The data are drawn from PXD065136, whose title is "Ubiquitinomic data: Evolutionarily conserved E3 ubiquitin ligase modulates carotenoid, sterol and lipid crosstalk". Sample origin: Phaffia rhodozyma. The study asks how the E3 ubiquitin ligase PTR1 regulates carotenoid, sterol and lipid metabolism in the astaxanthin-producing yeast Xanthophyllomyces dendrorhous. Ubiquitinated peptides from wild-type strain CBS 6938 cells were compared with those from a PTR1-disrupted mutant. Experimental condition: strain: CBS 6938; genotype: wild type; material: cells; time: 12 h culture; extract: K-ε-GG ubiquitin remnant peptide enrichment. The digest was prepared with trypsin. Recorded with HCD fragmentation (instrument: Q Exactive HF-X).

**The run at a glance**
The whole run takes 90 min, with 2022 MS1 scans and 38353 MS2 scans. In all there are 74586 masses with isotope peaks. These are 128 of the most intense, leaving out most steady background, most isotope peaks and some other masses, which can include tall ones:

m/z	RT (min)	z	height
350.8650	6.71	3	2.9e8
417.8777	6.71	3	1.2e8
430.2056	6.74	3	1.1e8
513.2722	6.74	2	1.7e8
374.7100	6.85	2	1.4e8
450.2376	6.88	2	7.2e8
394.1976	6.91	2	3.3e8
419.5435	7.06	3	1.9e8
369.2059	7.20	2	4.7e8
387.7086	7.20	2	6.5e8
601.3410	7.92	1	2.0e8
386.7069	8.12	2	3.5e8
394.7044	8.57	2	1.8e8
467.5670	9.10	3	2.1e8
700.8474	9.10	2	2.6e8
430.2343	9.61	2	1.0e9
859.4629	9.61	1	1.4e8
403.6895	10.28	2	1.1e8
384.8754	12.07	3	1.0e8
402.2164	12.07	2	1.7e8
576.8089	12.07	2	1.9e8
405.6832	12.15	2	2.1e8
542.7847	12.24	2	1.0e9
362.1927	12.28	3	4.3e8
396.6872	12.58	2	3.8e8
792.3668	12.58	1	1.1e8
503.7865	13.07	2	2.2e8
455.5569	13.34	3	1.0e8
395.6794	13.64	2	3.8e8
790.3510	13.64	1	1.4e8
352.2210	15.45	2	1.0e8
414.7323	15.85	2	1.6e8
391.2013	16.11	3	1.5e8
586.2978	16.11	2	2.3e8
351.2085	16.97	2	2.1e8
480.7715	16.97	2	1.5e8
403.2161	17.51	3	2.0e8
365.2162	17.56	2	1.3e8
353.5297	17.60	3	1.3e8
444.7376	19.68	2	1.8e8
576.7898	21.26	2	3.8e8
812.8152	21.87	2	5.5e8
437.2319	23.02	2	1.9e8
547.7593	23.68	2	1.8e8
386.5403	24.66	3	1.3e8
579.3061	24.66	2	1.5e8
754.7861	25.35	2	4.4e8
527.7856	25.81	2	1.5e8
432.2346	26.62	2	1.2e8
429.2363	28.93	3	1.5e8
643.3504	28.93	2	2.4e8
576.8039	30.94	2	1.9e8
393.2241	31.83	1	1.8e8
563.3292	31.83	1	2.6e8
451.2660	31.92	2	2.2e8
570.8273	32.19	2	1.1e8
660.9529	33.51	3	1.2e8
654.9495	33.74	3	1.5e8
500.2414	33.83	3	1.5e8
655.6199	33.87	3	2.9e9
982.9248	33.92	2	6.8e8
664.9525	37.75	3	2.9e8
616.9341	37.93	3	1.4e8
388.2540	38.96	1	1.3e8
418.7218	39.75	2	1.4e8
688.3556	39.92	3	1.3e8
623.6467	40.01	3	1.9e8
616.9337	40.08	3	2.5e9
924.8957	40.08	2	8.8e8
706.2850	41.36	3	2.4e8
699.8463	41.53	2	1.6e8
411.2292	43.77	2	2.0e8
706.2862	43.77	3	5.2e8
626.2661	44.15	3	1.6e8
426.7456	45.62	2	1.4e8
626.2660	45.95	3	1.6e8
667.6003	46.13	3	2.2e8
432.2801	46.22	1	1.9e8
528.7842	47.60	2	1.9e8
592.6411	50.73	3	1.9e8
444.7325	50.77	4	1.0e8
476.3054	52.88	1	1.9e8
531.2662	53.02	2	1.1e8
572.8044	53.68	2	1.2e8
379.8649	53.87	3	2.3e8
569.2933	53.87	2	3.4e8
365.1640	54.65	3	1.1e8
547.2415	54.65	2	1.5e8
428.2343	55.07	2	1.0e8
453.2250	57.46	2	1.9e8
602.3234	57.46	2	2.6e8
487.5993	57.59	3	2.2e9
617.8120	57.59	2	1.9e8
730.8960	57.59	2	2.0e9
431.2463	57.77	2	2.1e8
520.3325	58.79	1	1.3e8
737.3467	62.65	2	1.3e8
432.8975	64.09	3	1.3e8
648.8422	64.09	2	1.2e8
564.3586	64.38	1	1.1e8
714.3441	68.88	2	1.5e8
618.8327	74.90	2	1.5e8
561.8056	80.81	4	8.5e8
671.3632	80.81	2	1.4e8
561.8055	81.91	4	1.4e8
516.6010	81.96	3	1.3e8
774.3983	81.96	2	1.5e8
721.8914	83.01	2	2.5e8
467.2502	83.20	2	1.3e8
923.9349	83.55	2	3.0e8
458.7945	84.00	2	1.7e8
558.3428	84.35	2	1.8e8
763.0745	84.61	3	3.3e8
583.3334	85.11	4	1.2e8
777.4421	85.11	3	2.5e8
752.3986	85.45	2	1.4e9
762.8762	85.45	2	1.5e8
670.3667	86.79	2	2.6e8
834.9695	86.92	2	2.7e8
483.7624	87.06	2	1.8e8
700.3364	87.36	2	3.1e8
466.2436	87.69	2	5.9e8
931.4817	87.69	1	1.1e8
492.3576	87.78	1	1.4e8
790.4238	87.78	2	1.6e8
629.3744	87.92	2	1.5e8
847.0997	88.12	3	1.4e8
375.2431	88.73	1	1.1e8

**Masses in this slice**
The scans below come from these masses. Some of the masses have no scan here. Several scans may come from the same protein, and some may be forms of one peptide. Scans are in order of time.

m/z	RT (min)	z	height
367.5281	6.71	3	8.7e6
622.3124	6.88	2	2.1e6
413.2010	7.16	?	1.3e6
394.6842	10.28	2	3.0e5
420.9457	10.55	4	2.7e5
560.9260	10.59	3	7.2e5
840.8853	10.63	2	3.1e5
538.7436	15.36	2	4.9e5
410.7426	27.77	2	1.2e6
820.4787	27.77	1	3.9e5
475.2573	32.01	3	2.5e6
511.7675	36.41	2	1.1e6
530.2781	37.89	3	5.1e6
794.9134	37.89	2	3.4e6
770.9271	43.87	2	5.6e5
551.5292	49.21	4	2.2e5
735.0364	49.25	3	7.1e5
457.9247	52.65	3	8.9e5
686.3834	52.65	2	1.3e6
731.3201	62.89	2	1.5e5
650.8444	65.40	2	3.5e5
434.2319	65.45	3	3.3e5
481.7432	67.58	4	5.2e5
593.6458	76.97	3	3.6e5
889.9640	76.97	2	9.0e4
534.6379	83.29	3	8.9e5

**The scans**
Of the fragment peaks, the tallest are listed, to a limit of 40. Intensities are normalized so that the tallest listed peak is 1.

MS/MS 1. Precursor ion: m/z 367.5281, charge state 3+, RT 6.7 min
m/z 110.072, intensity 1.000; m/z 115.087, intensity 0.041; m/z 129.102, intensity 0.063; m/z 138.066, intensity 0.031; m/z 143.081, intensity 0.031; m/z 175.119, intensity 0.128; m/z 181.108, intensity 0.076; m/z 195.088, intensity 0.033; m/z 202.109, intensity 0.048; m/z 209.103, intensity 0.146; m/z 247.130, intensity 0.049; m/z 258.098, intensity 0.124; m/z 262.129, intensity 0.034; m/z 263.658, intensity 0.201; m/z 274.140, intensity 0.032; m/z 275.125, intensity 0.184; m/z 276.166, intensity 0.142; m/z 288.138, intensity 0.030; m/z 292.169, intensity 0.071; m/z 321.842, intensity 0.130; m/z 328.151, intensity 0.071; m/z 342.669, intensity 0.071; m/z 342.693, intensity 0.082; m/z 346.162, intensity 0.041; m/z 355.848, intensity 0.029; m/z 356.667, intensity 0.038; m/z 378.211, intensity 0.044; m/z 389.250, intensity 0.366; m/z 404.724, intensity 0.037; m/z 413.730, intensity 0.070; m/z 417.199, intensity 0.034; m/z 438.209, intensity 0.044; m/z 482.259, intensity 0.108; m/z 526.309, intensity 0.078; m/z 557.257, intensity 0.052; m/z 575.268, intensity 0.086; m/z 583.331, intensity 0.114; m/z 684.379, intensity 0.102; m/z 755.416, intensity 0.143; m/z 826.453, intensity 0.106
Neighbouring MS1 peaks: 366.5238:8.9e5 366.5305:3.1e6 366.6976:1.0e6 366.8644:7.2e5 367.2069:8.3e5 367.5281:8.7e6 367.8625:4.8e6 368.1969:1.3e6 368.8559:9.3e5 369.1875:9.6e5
Interpretation: HHAATGHLTR (firm)
Peak identities: y1 (175.119); y2 (276.166); y3 (389.250); y4 (526.309); y4++ (263.658); y5 (583.331); y5++ (292.169); y6 (684.379); y6++ (342.693); y7 (755.416); y7++ (378.211); y8 (826.453); y8++ (413.730); y9++ (482.259); y9+++ (321.842); b2 (275.125); b2++ (138.066); b3 (346.162); b4 (417.199); b4++ (209.103); b6 (575.268); b6++ (288.138); b7++ (356.667); y8-H2O++ (404.724); b3-H2O (328.151); b6-H2O (557.257); a2 (247.130); int(AA-CO) (115.087); int(AA) (143.081); int(GH) (195.088); imm. H (110.072)

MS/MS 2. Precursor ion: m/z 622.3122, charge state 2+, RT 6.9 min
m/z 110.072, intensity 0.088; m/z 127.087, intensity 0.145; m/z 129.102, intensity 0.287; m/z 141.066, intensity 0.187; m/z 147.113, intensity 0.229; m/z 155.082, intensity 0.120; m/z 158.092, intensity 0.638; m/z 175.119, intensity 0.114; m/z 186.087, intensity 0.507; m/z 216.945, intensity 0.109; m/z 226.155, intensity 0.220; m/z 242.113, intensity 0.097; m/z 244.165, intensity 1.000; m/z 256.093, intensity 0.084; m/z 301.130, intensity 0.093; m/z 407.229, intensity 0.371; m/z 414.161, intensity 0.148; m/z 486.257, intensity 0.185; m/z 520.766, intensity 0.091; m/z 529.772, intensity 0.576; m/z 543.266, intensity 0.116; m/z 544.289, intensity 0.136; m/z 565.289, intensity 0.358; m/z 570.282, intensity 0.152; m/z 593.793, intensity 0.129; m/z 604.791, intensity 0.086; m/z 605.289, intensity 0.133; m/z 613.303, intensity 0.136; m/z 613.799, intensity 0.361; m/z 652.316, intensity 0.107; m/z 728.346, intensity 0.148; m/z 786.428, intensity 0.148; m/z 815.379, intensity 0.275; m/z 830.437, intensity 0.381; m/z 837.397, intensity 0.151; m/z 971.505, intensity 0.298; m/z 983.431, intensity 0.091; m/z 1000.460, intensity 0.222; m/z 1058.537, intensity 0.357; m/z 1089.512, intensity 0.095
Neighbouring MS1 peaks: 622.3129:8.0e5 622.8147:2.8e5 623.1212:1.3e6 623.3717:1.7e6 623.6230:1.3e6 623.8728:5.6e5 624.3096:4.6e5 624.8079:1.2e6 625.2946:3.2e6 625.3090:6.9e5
Interpretation: NASGQK[+114.0429]HYPK (firm)
Peak identities: y1 (147.113); y2 (244.165); y3 (407.229); y4 (544.289); y5 (786.428); y7 (971.505); y7++ (486.257); y8 (1058.537); y8++ (529.772); y9++ (565.289); b2 (186.087); b7 (837.397); b8 (1000.460); y1-H2O (129.102); y2-H2O (226.155); y8-H2O++ (520.766); b3-NH3 (256.093); b8-NH3 (983.431); a2 (158.092); prec-H2O++ (613.303); prec-NH3++ (613.799); int(HY) (301.130); int(K[+114.0429]HY) (543.266); imm. H (110.072)

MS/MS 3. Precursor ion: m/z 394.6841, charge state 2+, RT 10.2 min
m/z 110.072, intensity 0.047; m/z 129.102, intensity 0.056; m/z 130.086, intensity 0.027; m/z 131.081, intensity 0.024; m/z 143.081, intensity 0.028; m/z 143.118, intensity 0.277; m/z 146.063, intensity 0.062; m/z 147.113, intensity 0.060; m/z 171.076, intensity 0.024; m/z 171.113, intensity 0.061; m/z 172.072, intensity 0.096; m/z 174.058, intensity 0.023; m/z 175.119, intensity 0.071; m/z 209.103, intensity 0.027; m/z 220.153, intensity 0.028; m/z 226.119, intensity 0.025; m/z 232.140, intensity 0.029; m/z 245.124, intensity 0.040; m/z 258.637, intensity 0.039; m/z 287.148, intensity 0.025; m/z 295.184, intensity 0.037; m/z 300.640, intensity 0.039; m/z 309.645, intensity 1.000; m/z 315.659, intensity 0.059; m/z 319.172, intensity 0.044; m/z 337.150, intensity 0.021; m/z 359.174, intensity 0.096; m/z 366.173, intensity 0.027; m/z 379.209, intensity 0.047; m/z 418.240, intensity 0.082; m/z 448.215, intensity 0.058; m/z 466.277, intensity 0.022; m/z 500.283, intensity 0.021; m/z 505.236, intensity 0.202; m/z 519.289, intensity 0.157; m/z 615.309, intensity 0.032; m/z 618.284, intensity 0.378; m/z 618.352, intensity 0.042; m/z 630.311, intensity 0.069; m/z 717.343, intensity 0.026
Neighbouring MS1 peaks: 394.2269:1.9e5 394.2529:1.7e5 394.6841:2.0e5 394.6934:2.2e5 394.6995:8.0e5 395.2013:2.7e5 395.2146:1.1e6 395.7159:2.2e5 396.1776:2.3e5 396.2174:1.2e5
Interpretation: unknown

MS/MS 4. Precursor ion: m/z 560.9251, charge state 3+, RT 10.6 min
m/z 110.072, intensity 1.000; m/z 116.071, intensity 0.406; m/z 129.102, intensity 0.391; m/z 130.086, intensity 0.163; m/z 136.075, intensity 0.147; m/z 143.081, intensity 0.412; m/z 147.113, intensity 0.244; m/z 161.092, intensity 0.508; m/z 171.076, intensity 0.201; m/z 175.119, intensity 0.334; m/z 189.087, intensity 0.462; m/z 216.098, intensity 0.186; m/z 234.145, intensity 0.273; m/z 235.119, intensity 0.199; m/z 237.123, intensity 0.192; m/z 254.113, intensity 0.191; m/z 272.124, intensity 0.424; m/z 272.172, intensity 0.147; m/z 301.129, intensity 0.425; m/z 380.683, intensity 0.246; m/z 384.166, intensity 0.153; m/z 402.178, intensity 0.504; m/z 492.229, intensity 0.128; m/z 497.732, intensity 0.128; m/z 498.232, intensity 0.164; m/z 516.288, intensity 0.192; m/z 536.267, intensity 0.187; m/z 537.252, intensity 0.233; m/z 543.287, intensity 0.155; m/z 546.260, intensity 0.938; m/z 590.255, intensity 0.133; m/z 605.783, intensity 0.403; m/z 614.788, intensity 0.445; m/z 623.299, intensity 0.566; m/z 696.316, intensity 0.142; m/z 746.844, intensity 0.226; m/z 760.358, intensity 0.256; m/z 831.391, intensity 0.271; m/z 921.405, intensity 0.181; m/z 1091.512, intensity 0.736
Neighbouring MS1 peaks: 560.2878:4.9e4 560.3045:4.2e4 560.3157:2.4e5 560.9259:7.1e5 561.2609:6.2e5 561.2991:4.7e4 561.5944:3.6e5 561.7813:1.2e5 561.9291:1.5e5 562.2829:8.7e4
Interpretation: STTYHPYAHSTSNSK (firm)
Peak identities: y1 (147.113); y2 (234.145); y5 (536.267); y6 (623.299); y7 (760.358); y7++ (380.683); y8 (831.391); y9++ (497.732); y10 (1091.512); y10++ (546.260); y11++ (614.788); y12++ (696.316); y13++ (746.844); y13+++ (498.232); b2 (189.087); b5 (590.255); b8 (921.405); y1-H2O (129.102); y1-NH3 (130.086); y10-H2O++ (537.252); y11-H2O++ (605.783); b2-H2O (171.076); b3-H2O (272.124); a2 (161.092); int(HP) (235.119); int(YH) (301.129); int(TYH-H2O) (384.166); int(TYH) (402.178); imm. H (110.072); imm. Y (136.075)

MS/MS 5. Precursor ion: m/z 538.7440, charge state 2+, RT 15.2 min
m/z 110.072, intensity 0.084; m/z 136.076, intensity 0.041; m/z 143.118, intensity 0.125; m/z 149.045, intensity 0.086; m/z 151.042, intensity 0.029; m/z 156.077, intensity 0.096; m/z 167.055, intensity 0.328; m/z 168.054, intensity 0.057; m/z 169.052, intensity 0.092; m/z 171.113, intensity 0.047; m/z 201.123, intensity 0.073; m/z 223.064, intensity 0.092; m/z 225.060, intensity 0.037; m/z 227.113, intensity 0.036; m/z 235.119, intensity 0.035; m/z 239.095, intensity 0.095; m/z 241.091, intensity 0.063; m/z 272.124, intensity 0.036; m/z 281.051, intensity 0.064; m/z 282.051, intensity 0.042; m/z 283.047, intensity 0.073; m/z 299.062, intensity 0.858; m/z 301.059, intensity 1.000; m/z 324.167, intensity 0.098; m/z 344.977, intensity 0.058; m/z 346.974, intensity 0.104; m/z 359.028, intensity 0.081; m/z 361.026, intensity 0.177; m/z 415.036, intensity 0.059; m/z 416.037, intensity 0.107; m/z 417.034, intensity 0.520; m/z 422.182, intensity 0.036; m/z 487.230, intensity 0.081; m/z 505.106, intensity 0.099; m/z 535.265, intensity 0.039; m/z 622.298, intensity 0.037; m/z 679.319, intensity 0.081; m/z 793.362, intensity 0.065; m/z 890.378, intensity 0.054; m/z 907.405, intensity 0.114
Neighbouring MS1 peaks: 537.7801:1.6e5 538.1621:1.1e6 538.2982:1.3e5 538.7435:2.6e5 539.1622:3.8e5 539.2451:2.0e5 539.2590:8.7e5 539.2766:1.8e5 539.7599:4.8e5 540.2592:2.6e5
Interpretation: STTYHPYAH (tentative)
Peak identities: y1 (156.077); y2 (227.113); y4 (487.230); b3-H2O (272.124); imm. H (110.072); imm. Y (136.076)

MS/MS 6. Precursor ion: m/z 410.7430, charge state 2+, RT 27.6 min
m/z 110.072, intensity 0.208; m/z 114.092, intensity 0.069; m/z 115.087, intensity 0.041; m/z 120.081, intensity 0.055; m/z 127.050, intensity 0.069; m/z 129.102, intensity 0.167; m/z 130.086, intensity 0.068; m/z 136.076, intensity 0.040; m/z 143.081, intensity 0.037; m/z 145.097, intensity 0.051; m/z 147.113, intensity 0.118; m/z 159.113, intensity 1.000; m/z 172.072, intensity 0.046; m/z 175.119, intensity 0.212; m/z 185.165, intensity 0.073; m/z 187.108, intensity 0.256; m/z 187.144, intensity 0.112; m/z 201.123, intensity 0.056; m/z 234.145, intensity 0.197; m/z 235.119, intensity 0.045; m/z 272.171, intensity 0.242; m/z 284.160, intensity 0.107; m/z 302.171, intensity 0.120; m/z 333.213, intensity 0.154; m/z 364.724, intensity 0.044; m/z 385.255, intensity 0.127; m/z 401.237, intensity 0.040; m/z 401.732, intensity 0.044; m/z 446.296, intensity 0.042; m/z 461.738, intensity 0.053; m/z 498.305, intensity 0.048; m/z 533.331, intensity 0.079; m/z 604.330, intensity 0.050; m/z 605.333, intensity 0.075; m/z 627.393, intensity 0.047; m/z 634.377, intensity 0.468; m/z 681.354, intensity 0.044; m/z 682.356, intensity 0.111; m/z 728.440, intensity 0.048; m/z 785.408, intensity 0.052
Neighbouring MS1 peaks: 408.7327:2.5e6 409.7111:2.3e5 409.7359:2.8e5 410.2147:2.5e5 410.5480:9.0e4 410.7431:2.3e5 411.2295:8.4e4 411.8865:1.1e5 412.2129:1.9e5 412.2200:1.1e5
Interpretation: SVTSIVSK (good)
Peak identities: y1 (147.113); y2 (234.145); y3 (333.213); y4 (446.296); y5 (533.331); y6 (634.377); b2 (187.108); y1-H2O (129.102); y1-NH3 (130.086); a2 (159.113); int(VT) (201.123); int(TSI-H2O) (284.160); int(TSI) (302.171); int(VTSI) (401.237)

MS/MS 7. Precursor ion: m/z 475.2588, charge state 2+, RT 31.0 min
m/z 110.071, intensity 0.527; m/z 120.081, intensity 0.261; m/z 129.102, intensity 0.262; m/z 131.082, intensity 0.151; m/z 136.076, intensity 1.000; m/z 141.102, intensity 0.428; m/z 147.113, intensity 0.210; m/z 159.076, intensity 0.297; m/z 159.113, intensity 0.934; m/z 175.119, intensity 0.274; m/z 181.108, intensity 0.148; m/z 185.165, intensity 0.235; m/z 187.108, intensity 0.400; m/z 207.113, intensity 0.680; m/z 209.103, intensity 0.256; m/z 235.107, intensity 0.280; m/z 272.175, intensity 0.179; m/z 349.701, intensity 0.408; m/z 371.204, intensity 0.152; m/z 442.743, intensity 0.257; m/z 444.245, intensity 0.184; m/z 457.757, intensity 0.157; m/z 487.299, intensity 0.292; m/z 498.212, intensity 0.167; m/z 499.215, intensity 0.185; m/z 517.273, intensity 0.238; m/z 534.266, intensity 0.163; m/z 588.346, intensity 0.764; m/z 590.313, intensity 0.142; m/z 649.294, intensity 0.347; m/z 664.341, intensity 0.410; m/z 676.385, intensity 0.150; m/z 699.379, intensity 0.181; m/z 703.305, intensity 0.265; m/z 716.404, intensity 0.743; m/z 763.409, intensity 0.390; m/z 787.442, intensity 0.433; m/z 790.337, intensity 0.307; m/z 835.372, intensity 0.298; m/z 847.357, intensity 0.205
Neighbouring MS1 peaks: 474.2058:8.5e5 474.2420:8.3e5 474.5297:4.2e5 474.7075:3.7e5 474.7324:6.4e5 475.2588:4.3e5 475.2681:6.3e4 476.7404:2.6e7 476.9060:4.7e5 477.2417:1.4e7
Interpretation: SVVFNANAK (firm)
Peak identities: y1 (147.113); y5 (517.273); y6 (664.341); y7 (763.409); b2 (187.108); y1-H2O (129.102); a2 (159.113); imm. F (120.081)

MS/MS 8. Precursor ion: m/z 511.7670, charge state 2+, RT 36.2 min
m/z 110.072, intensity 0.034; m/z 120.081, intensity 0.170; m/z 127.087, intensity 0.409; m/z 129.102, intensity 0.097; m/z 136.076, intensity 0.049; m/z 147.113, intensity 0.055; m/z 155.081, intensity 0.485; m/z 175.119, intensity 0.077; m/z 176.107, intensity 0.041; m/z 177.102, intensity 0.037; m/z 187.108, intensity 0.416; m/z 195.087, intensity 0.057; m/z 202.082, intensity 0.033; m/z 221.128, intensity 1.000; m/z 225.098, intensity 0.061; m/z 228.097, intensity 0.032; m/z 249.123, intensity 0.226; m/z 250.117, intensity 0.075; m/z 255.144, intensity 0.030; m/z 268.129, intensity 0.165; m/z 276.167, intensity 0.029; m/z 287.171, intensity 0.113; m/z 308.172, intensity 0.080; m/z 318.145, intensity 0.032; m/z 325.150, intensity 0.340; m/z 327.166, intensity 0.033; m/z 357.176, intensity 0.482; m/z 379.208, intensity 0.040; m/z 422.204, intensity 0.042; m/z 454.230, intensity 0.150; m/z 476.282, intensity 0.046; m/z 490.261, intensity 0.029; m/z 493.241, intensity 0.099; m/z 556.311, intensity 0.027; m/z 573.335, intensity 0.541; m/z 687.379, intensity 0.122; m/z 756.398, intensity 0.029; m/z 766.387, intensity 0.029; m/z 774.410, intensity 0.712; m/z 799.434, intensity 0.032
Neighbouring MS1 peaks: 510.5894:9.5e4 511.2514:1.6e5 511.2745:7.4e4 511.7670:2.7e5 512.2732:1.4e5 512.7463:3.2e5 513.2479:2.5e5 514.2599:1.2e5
Interpretation: TFSNPSLTR (firm)
Peak identities: y1 (175.119); y2 (276.167); y4 (476.282); y5 (573.335); y5++ (287.171); y6 (687.379); y7 (774.410); b2 (249.123); y5-NH3 (556.311); y7-H2O (756.398); b3-H2O (318.145); a2 (221.128); int(SN) (202.082); imm. F (120.081)

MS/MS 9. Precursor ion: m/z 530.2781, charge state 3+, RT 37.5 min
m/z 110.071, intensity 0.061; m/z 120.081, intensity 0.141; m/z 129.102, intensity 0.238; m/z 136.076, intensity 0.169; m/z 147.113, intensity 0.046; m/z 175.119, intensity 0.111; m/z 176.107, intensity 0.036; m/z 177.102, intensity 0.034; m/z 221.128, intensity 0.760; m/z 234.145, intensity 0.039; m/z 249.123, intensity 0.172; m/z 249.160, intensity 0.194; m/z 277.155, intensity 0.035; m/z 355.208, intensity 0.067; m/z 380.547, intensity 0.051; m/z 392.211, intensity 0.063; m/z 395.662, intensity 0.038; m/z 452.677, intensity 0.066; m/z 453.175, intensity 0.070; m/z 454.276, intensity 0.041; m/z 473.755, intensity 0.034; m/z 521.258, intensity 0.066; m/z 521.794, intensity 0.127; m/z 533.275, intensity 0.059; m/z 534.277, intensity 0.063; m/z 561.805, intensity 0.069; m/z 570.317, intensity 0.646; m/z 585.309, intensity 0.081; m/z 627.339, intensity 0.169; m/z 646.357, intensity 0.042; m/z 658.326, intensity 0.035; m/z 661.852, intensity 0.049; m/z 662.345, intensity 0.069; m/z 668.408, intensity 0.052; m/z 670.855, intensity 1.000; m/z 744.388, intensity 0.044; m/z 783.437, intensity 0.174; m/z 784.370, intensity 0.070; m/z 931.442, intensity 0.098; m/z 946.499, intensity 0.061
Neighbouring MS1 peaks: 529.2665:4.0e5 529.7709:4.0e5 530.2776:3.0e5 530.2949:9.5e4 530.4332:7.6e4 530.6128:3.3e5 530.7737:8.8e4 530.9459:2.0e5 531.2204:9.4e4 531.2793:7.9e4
Relative to scan 8, this peptide measures about 566.29 Da heavier. The peaks in common include that scan's b2 and y1. Shifted by that mass, divided by the ion's charge: scan 8's y5++ to 570.317 (y11++ here).
Interpretation: TFSNPSLTRPAGANR (firm)
Peak identities: y1 (175.119); y6 (585.309); y10++ (521.794); y11++ (570.317); y12++ (627.339); y13++ (670.855); y14++ (744.388); b2 (249.123); y11-NH3++ (561.805); y13-H2O++ (661.852); y13-NH3++ (662.345); a2 (221.128); int(TRP) (355.208); imm. F (120.081)

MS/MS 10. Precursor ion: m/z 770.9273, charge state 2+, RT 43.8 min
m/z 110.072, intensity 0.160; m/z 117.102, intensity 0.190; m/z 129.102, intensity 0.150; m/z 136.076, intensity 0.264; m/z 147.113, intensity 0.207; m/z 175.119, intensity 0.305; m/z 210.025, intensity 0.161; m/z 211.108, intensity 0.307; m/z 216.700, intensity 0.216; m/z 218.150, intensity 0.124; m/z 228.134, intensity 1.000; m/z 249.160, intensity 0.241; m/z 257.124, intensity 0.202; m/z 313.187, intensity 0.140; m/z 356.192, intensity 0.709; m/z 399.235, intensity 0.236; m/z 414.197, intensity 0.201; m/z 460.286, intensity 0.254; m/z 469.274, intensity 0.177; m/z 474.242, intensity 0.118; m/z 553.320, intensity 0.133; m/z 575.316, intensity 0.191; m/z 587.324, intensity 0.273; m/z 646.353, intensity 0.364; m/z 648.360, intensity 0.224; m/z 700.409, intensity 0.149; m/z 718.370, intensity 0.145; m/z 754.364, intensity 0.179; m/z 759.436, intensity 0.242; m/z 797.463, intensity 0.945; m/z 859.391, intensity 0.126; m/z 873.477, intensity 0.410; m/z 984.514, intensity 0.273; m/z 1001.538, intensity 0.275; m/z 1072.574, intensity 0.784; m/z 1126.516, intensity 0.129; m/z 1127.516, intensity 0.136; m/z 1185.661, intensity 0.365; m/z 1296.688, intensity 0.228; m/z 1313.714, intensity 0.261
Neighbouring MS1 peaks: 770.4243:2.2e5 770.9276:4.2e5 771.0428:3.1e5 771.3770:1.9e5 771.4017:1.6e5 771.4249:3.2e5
Interpretation: VQQLAQNLADK[+114.0429]AK (firm)
Peak identities: y1 (147.113); y2 (218.150); y3 (460.286); y4 (575.316); y5 (646.353); y6 (759.436); y7 (873.477); y8 (1001.538); y9 (1072.574); y10 (1185.661); y11 (1313.714); b2 (228.134); b3 (356.192); b4 (469.274); y1-H2O (129.102); y8-NH3 (984.514); y11-NH3 (1296.688); y11-H2O++ (648.360); b2-NH3 (211.108); int(QQ) (257.124); int(QLA) (313.187); int(NLAD) (414.197)

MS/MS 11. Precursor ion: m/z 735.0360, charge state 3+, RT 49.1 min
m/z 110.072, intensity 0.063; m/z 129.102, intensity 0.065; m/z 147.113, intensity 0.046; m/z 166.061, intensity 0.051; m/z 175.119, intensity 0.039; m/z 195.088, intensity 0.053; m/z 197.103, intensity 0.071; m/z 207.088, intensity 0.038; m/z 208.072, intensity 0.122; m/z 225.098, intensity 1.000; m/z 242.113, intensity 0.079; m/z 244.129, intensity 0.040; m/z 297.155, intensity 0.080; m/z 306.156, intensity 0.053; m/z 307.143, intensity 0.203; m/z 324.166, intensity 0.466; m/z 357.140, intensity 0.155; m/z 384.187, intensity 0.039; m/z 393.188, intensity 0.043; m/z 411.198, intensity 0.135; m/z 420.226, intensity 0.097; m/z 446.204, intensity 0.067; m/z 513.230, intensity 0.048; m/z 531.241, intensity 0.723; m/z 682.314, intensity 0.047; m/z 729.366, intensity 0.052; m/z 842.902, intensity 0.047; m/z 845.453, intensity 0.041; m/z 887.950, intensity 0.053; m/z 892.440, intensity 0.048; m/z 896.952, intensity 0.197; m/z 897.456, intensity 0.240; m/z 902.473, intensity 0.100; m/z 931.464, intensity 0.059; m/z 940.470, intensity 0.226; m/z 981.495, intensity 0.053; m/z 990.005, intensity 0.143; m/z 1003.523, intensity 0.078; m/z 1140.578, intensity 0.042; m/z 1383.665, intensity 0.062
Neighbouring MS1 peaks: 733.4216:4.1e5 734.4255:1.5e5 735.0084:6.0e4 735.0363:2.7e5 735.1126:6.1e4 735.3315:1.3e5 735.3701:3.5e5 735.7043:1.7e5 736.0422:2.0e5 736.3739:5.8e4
Interpretation: SHVSPAQLGADHTGPTQVLC[+57.0215]K (firm)
Peak identities: y1 (147.113); y2 (307.143); y3 (420.226); y7 (845.453); y8 (902.473); y9 (1003.523); y10 (1140.578); y13 (1383.665); y17++ (896.952); y18++ (940.470); y19++ (990.005); b2 (225.098); b3 (324.166); b4 (411.198); b17++ (842.902); b18++ (892.440); y1-H2O (129.102); y17-H2O++ (887.950); y19-NH3++ (981.495); b2-H2O (207.088); b3-H2O (306.156); b4-H2O (393.188); b10-NH3 (931.464); a2 (197.103); prec-NH3+++ (729.366); int(PAQ) (297.155); int(SPAQ) (384.187); imm. H (110.072); y17++ isotope (897.456)

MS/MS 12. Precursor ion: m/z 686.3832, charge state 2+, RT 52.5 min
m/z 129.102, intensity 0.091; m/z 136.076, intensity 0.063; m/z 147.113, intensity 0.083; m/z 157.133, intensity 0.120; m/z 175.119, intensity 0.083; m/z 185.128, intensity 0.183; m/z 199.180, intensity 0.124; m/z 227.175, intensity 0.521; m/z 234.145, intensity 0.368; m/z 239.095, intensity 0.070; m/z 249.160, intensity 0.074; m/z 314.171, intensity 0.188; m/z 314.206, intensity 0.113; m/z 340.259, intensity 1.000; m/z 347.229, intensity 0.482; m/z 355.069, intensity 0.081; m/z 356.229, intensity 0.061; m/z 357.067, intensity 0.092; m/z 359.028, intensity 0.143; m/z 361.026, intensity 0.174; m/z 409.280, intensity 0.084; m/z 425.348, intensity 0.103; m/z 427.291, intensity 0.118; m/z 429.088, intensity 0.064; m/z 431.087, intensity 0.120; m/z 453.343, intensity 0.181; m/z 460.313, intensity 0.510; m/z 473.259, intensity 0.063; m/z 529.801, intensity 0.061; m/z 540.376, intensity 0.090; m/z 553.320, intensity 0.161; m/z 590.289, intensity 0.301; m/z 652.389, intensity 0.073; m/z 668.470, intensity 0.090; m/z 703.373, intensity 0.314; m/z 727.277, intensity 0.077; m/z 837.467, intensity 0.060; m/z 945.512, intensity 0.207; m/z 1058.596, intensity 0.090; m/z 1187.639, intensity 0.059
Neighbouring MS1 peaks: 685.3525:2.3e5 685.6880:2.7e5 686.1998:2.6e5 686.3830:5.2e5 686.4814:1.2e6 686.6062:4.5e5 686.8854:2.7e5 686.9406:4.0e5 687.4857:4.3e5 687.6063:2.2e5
Interpretation: ALEIK[+114.0429]LGTAGER (firm)
Peak identities: y1 (175.119); y6 (590.289); y7 (703.373); y8 (945.512); y8++ (473.259); y9 (1058.596); y9++ (529.801); y10 (1187.639); b2 (185.128); b3 (314.171); a2 (157.133)

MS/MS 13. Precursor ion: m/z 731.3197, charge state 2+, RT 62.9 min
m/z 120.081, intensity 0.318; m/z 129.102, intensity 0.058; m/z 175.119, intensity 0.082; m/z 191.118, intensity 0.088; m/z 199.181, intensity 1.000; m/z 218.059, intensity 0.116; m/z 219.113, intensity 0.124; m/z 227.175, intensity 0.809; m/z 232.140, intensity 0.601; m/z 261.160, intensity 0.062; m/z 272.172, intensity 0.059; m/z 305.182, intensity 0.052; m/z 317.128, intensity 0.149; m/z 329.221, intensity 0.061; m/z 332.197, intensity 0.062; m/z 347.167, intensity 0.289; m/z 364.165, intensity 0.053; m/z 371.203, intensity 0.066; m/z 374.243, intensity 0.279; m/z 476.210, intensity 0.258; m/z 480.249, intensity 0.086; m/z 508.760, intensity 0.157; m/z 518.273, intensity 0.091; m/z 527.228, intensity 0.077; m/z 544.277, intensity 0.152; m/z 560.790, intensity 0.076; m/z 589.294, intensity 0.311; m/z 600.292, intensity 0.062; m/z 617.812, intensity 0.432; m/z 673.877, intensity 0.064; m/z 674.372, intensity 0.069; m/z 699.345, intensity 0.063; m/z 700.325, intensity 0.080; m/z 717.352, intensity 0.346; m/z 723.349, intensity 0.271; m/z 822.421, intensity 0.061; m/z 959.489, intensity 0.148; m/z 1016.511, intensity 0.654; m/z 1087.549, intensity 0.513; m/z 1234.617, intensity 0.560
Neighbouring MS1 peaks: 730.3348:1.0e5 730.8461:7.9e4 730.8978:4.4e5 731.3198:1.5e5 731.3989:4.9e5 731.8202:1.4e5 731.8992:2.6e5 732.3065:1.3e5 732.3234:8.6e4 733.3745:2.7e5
Interpretation: C[+57.0215]GVC[+57.0215]YVPVYC[+57.0215]GK (good)
Peak identities: y3 (364.165); y4 (527.228); y6 (723.349); y7 (822.421); b2 (218.059); b3 (317.128); y1-H2O (129.102)

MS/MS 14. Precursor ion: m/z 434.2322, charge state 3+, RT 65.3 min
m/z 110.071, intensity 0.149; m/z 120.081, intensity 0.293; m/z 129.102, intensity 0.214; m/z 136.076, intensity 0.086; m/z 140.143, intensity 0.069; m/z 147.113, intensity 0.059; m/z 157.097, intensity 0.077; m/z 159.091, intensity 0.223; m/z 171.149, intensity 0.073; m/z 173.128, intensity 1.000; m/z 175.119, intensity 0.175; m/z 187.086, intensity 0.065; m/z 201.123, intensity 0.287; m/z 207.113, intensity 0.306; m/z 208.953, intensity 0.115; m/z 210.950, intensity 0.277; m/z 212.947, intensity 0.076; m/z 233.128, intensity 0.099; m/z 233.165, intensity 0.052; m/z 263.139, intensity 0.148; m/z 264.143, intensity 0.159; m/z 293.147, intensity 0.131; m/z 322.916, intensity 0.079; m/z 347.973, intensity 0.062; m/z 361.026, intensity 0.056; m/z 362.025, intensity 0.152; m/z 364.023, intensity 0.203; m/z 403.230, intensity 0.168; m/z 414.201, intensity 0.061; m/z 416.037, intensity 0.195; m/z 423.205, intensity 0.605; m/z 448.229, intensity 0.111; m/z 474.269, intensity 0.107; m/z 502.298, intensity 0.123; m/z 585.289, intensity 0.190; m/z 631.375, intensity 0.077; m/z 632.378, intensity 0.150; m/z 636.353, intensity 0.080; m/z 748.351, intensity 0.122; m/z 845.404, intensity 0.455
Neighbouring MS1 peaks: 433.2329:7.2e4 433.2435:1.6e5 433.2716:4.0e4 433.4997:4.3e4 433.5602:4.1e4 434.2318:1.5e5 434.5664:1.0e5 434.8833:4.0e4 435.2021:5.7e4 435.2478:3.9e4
Interpretation: SLVGVPYHSWR (firm)
Peak identities: y1 (175.119); y3 (448.229); y4 (585.289); y4++ (293.147); y5 (748.351); y6 (845.404); y6++ (423.205); b2 (201.123); y6-H2O++ (414.201); a2 (173.128); int(VG-CO) (129.102); int(VG) (157.097); imm. H (110.071); imm. Y (136.076); imm. W (159.091)

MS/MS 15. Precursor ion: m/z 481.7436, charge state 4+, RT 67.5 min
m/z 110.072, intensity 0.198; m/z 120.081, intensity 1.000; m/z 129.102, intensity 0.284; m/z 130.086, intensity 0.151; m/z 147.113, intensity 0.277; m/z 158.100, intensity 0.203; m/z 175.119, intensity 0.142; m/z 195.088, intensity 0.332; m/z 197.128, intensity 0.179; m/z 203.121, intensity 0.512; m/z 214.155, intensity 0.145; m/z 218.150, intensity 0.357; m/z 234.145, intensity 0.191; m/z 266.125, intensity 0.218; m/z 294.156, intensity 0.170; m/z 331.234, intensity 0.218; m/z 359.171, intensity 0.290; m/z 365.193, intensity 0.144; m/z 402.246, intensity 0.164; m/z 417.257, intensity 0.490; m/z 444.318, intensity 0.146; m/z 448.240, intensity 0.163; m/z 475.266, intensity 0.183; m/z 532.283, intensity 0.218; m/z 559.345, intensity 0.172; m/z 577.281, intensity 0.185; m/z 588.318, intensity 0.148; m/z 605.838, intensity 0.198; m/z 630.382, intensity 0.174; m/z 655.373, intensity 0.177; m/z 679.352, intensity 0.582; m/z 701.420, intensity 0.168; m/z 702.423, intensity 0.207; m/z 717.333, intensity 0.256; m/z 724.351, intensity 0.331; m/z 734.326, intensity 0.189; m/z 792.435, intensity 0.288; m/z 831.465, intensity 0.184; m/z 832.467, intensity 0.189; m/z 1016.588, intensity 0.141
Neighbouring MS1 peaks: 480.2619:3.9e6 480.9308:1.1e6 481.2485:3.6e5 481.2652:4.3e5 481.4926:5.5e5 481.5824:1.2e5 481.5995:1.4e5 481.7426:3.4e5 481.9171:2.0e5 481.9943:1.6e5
Interpretation: FTNHFSPNSVIFDK[+114.0429]R picked at isotope +1 (good)
Peak identities: y1 (175.119); y2 (417.257); y3 (532.283); y4 (679.352); y5 (792.435); b6 (734.326); imm. H (110.072); imm. F (120.081)

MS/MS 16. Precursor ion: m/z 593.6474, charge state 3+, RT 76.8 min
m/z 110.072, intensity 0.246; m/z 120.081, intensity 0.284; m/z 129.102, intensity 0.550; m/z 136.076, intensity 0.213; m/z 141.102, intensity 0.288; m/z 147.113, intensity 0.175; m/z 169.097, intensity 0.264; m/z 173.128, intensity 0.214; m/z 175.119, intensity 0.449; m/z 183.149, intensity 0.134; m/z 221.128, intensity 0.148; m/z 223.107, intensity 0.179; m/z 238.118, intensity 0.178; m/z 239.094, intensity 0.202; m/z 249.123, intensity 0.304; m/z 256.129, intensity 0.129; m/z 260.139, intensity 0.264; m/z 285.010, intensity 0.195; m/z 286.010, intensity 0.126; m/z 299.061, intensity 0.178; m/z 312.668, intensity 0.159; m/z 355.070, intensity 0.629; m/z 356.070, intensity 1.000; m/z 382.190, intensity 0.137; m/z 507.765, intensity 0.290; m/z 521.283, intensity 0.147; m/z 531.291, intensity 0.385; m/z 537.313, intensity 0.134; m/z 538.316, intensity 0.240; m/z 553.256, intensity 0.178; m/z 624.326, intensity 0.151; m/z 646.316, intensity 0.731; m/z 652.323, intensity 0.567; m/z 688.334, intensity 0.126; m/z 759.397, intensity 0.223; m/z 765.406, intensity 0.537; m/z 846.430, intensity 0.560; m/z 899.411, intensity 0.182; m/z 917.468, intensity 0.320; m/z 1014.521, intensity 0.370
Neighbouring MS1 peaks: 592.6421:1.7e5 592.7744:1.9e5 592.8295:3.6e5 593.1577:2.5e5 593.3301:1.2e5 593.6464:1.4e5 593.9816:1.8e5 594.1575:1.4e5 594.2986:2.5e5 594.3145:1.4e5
Interpretation: MIHNGVLPASLDQIDR (firm)
Peak identities: y1 (175.119); y4 (531.291); y5 (646.316); y6 (759.397); y7 (846.430); y8 (917.468); y9 (1014.521); y9++ (507.765); b3 (382.190); b5 (553.256); b6 (652.323); b7 (765.406); a6 (624.326); int(PA-CO) (141.102); int(PA) (169.097); int(PAS-H2O) (238.118); int(PAS) (256.129); imm. H (110.072)

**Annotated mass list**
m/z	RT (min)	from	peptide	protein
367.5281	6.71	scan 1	HHAATGHLTR	Delta 12 fatty acid desaturase (A0A0F7STI1)
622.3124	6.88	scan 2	NASGQK[+114.0429]HYPK	Delta 12 fatty acid desaturase (A0A0F7STI1)
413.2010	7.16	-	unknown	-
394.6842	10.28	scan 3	unknown	-
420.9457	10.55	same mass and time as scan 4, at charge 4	STTYHPYAHSTSNSK	Nuclear polyadenylated RNA binding protein (A0A0F7STH9)
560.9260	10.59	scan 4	STTYHPYAHSTSNSK	Nuclear polyadenylated RNA binding protein (A0A0F7STH9)
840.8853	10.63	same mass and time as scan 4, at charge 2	STTYHPYAHSTSNSK	Nuclear polyadenylated RNA binding protein (A0A0F7STH9)
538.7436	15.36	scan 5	STTYHPYAH (only a guess)	Nuclear polyadenylated RNA binding protein (A0A0F7STH9), if the peptide is right
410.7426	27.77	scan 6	SVTSIVSK	NIP1
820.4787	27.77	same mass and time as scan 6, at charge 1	SVTSIVSK	NIP1
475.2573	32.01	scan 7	SVVFNANAK	Nuclear polyadenylated RNA binding protein (A0A0F7STH9)
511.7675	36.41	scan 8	TFSNPSLTR	Nuclear polyadenylated RNA binding protein (A0A0F7STH9)
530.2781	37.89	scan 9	TFSNPSLTRPAGANR	Nuclear polyadenylated RNA binding protein (A0A0F7STH9)
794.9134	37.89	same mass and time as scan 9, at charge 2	TFSNPSLTRPAGANR	Nuclear polyadenylated RNA binding protein (A0A0F7STH9)
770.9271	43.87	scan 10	VQQLAQNLADK[+114.0429]AK	NIP1
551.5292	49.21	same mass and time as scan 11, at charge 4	SHVSPAQLGADHTGPTQVLC[+57.0215]K	Nuclear polyadenylated RNA binding protein (A0A0F7STH9)
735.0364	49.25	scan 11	SHVSPAQLGADHTGPTQVLC[+57.0215]K	Nuclear polyadenylated RNA binding protein (A0A0F7STH9)
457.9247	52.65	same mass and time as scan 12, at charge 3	ALEIK[+114.0429]LGTAGER	NIP1
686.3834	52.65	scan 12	ALEIK[+114.0429]LGTAGER	NIP1
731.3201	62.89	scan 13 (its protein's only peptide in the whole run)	C[+57.0215]GVC[+57.0215]YVPVYC[+57.0215]GK	Zinc finger, MYND-type (A0A0F7ST45) (rests on one peptide)
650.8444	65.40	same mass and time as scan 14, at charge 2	SLVGVPYHSWR	Delta 12 fatty acid desaturase (A0A0F7STI1)
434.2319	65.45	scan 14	SLVGVPYHSWR	Delta 12 fatty acid desaturase (A0A0F7STI1)
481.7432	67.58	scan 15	FTNHFSPNSVIFDK[+114.0429]R picked at isotope +1	Delta 12 fatty acid desaturase (A0A0F7STI1)
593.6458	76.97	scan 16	MIHNGVLPASLDQIDR	NIP1
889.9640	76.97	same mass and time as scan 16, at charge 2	MIHNGVLPASLDQIDR	NIP1
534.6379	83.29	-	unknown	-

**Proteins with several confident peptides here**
- Scans 1, 2, 14 and 15: 4 peptides of Delta 12 fatty acid desaturase (A0A0F7STI1, Phaffia rhodozyma). These scans cover residues 142-152, 158-167 and 234-258 of its 446 residues.
- Scans 4, 7, 8, 9 and 11: 5 peptides of Nuclear polyadenylated RNA binding protein (A0A0F7STH9, Phaffia rhodozyma). These scans cover residues 429-449 and 555-593 of its 653 residues. Scan 5 may belong here too.
- Scans 6, 10, 12 and 16: 4 peptides of Eukaryotic translation initiation factor 3 subunit C (NIP1, A0A0F7SM04, Phaffia rhodozyma). These scans cover residues 783-806, 818-830 and 839-850 of its 903 residues.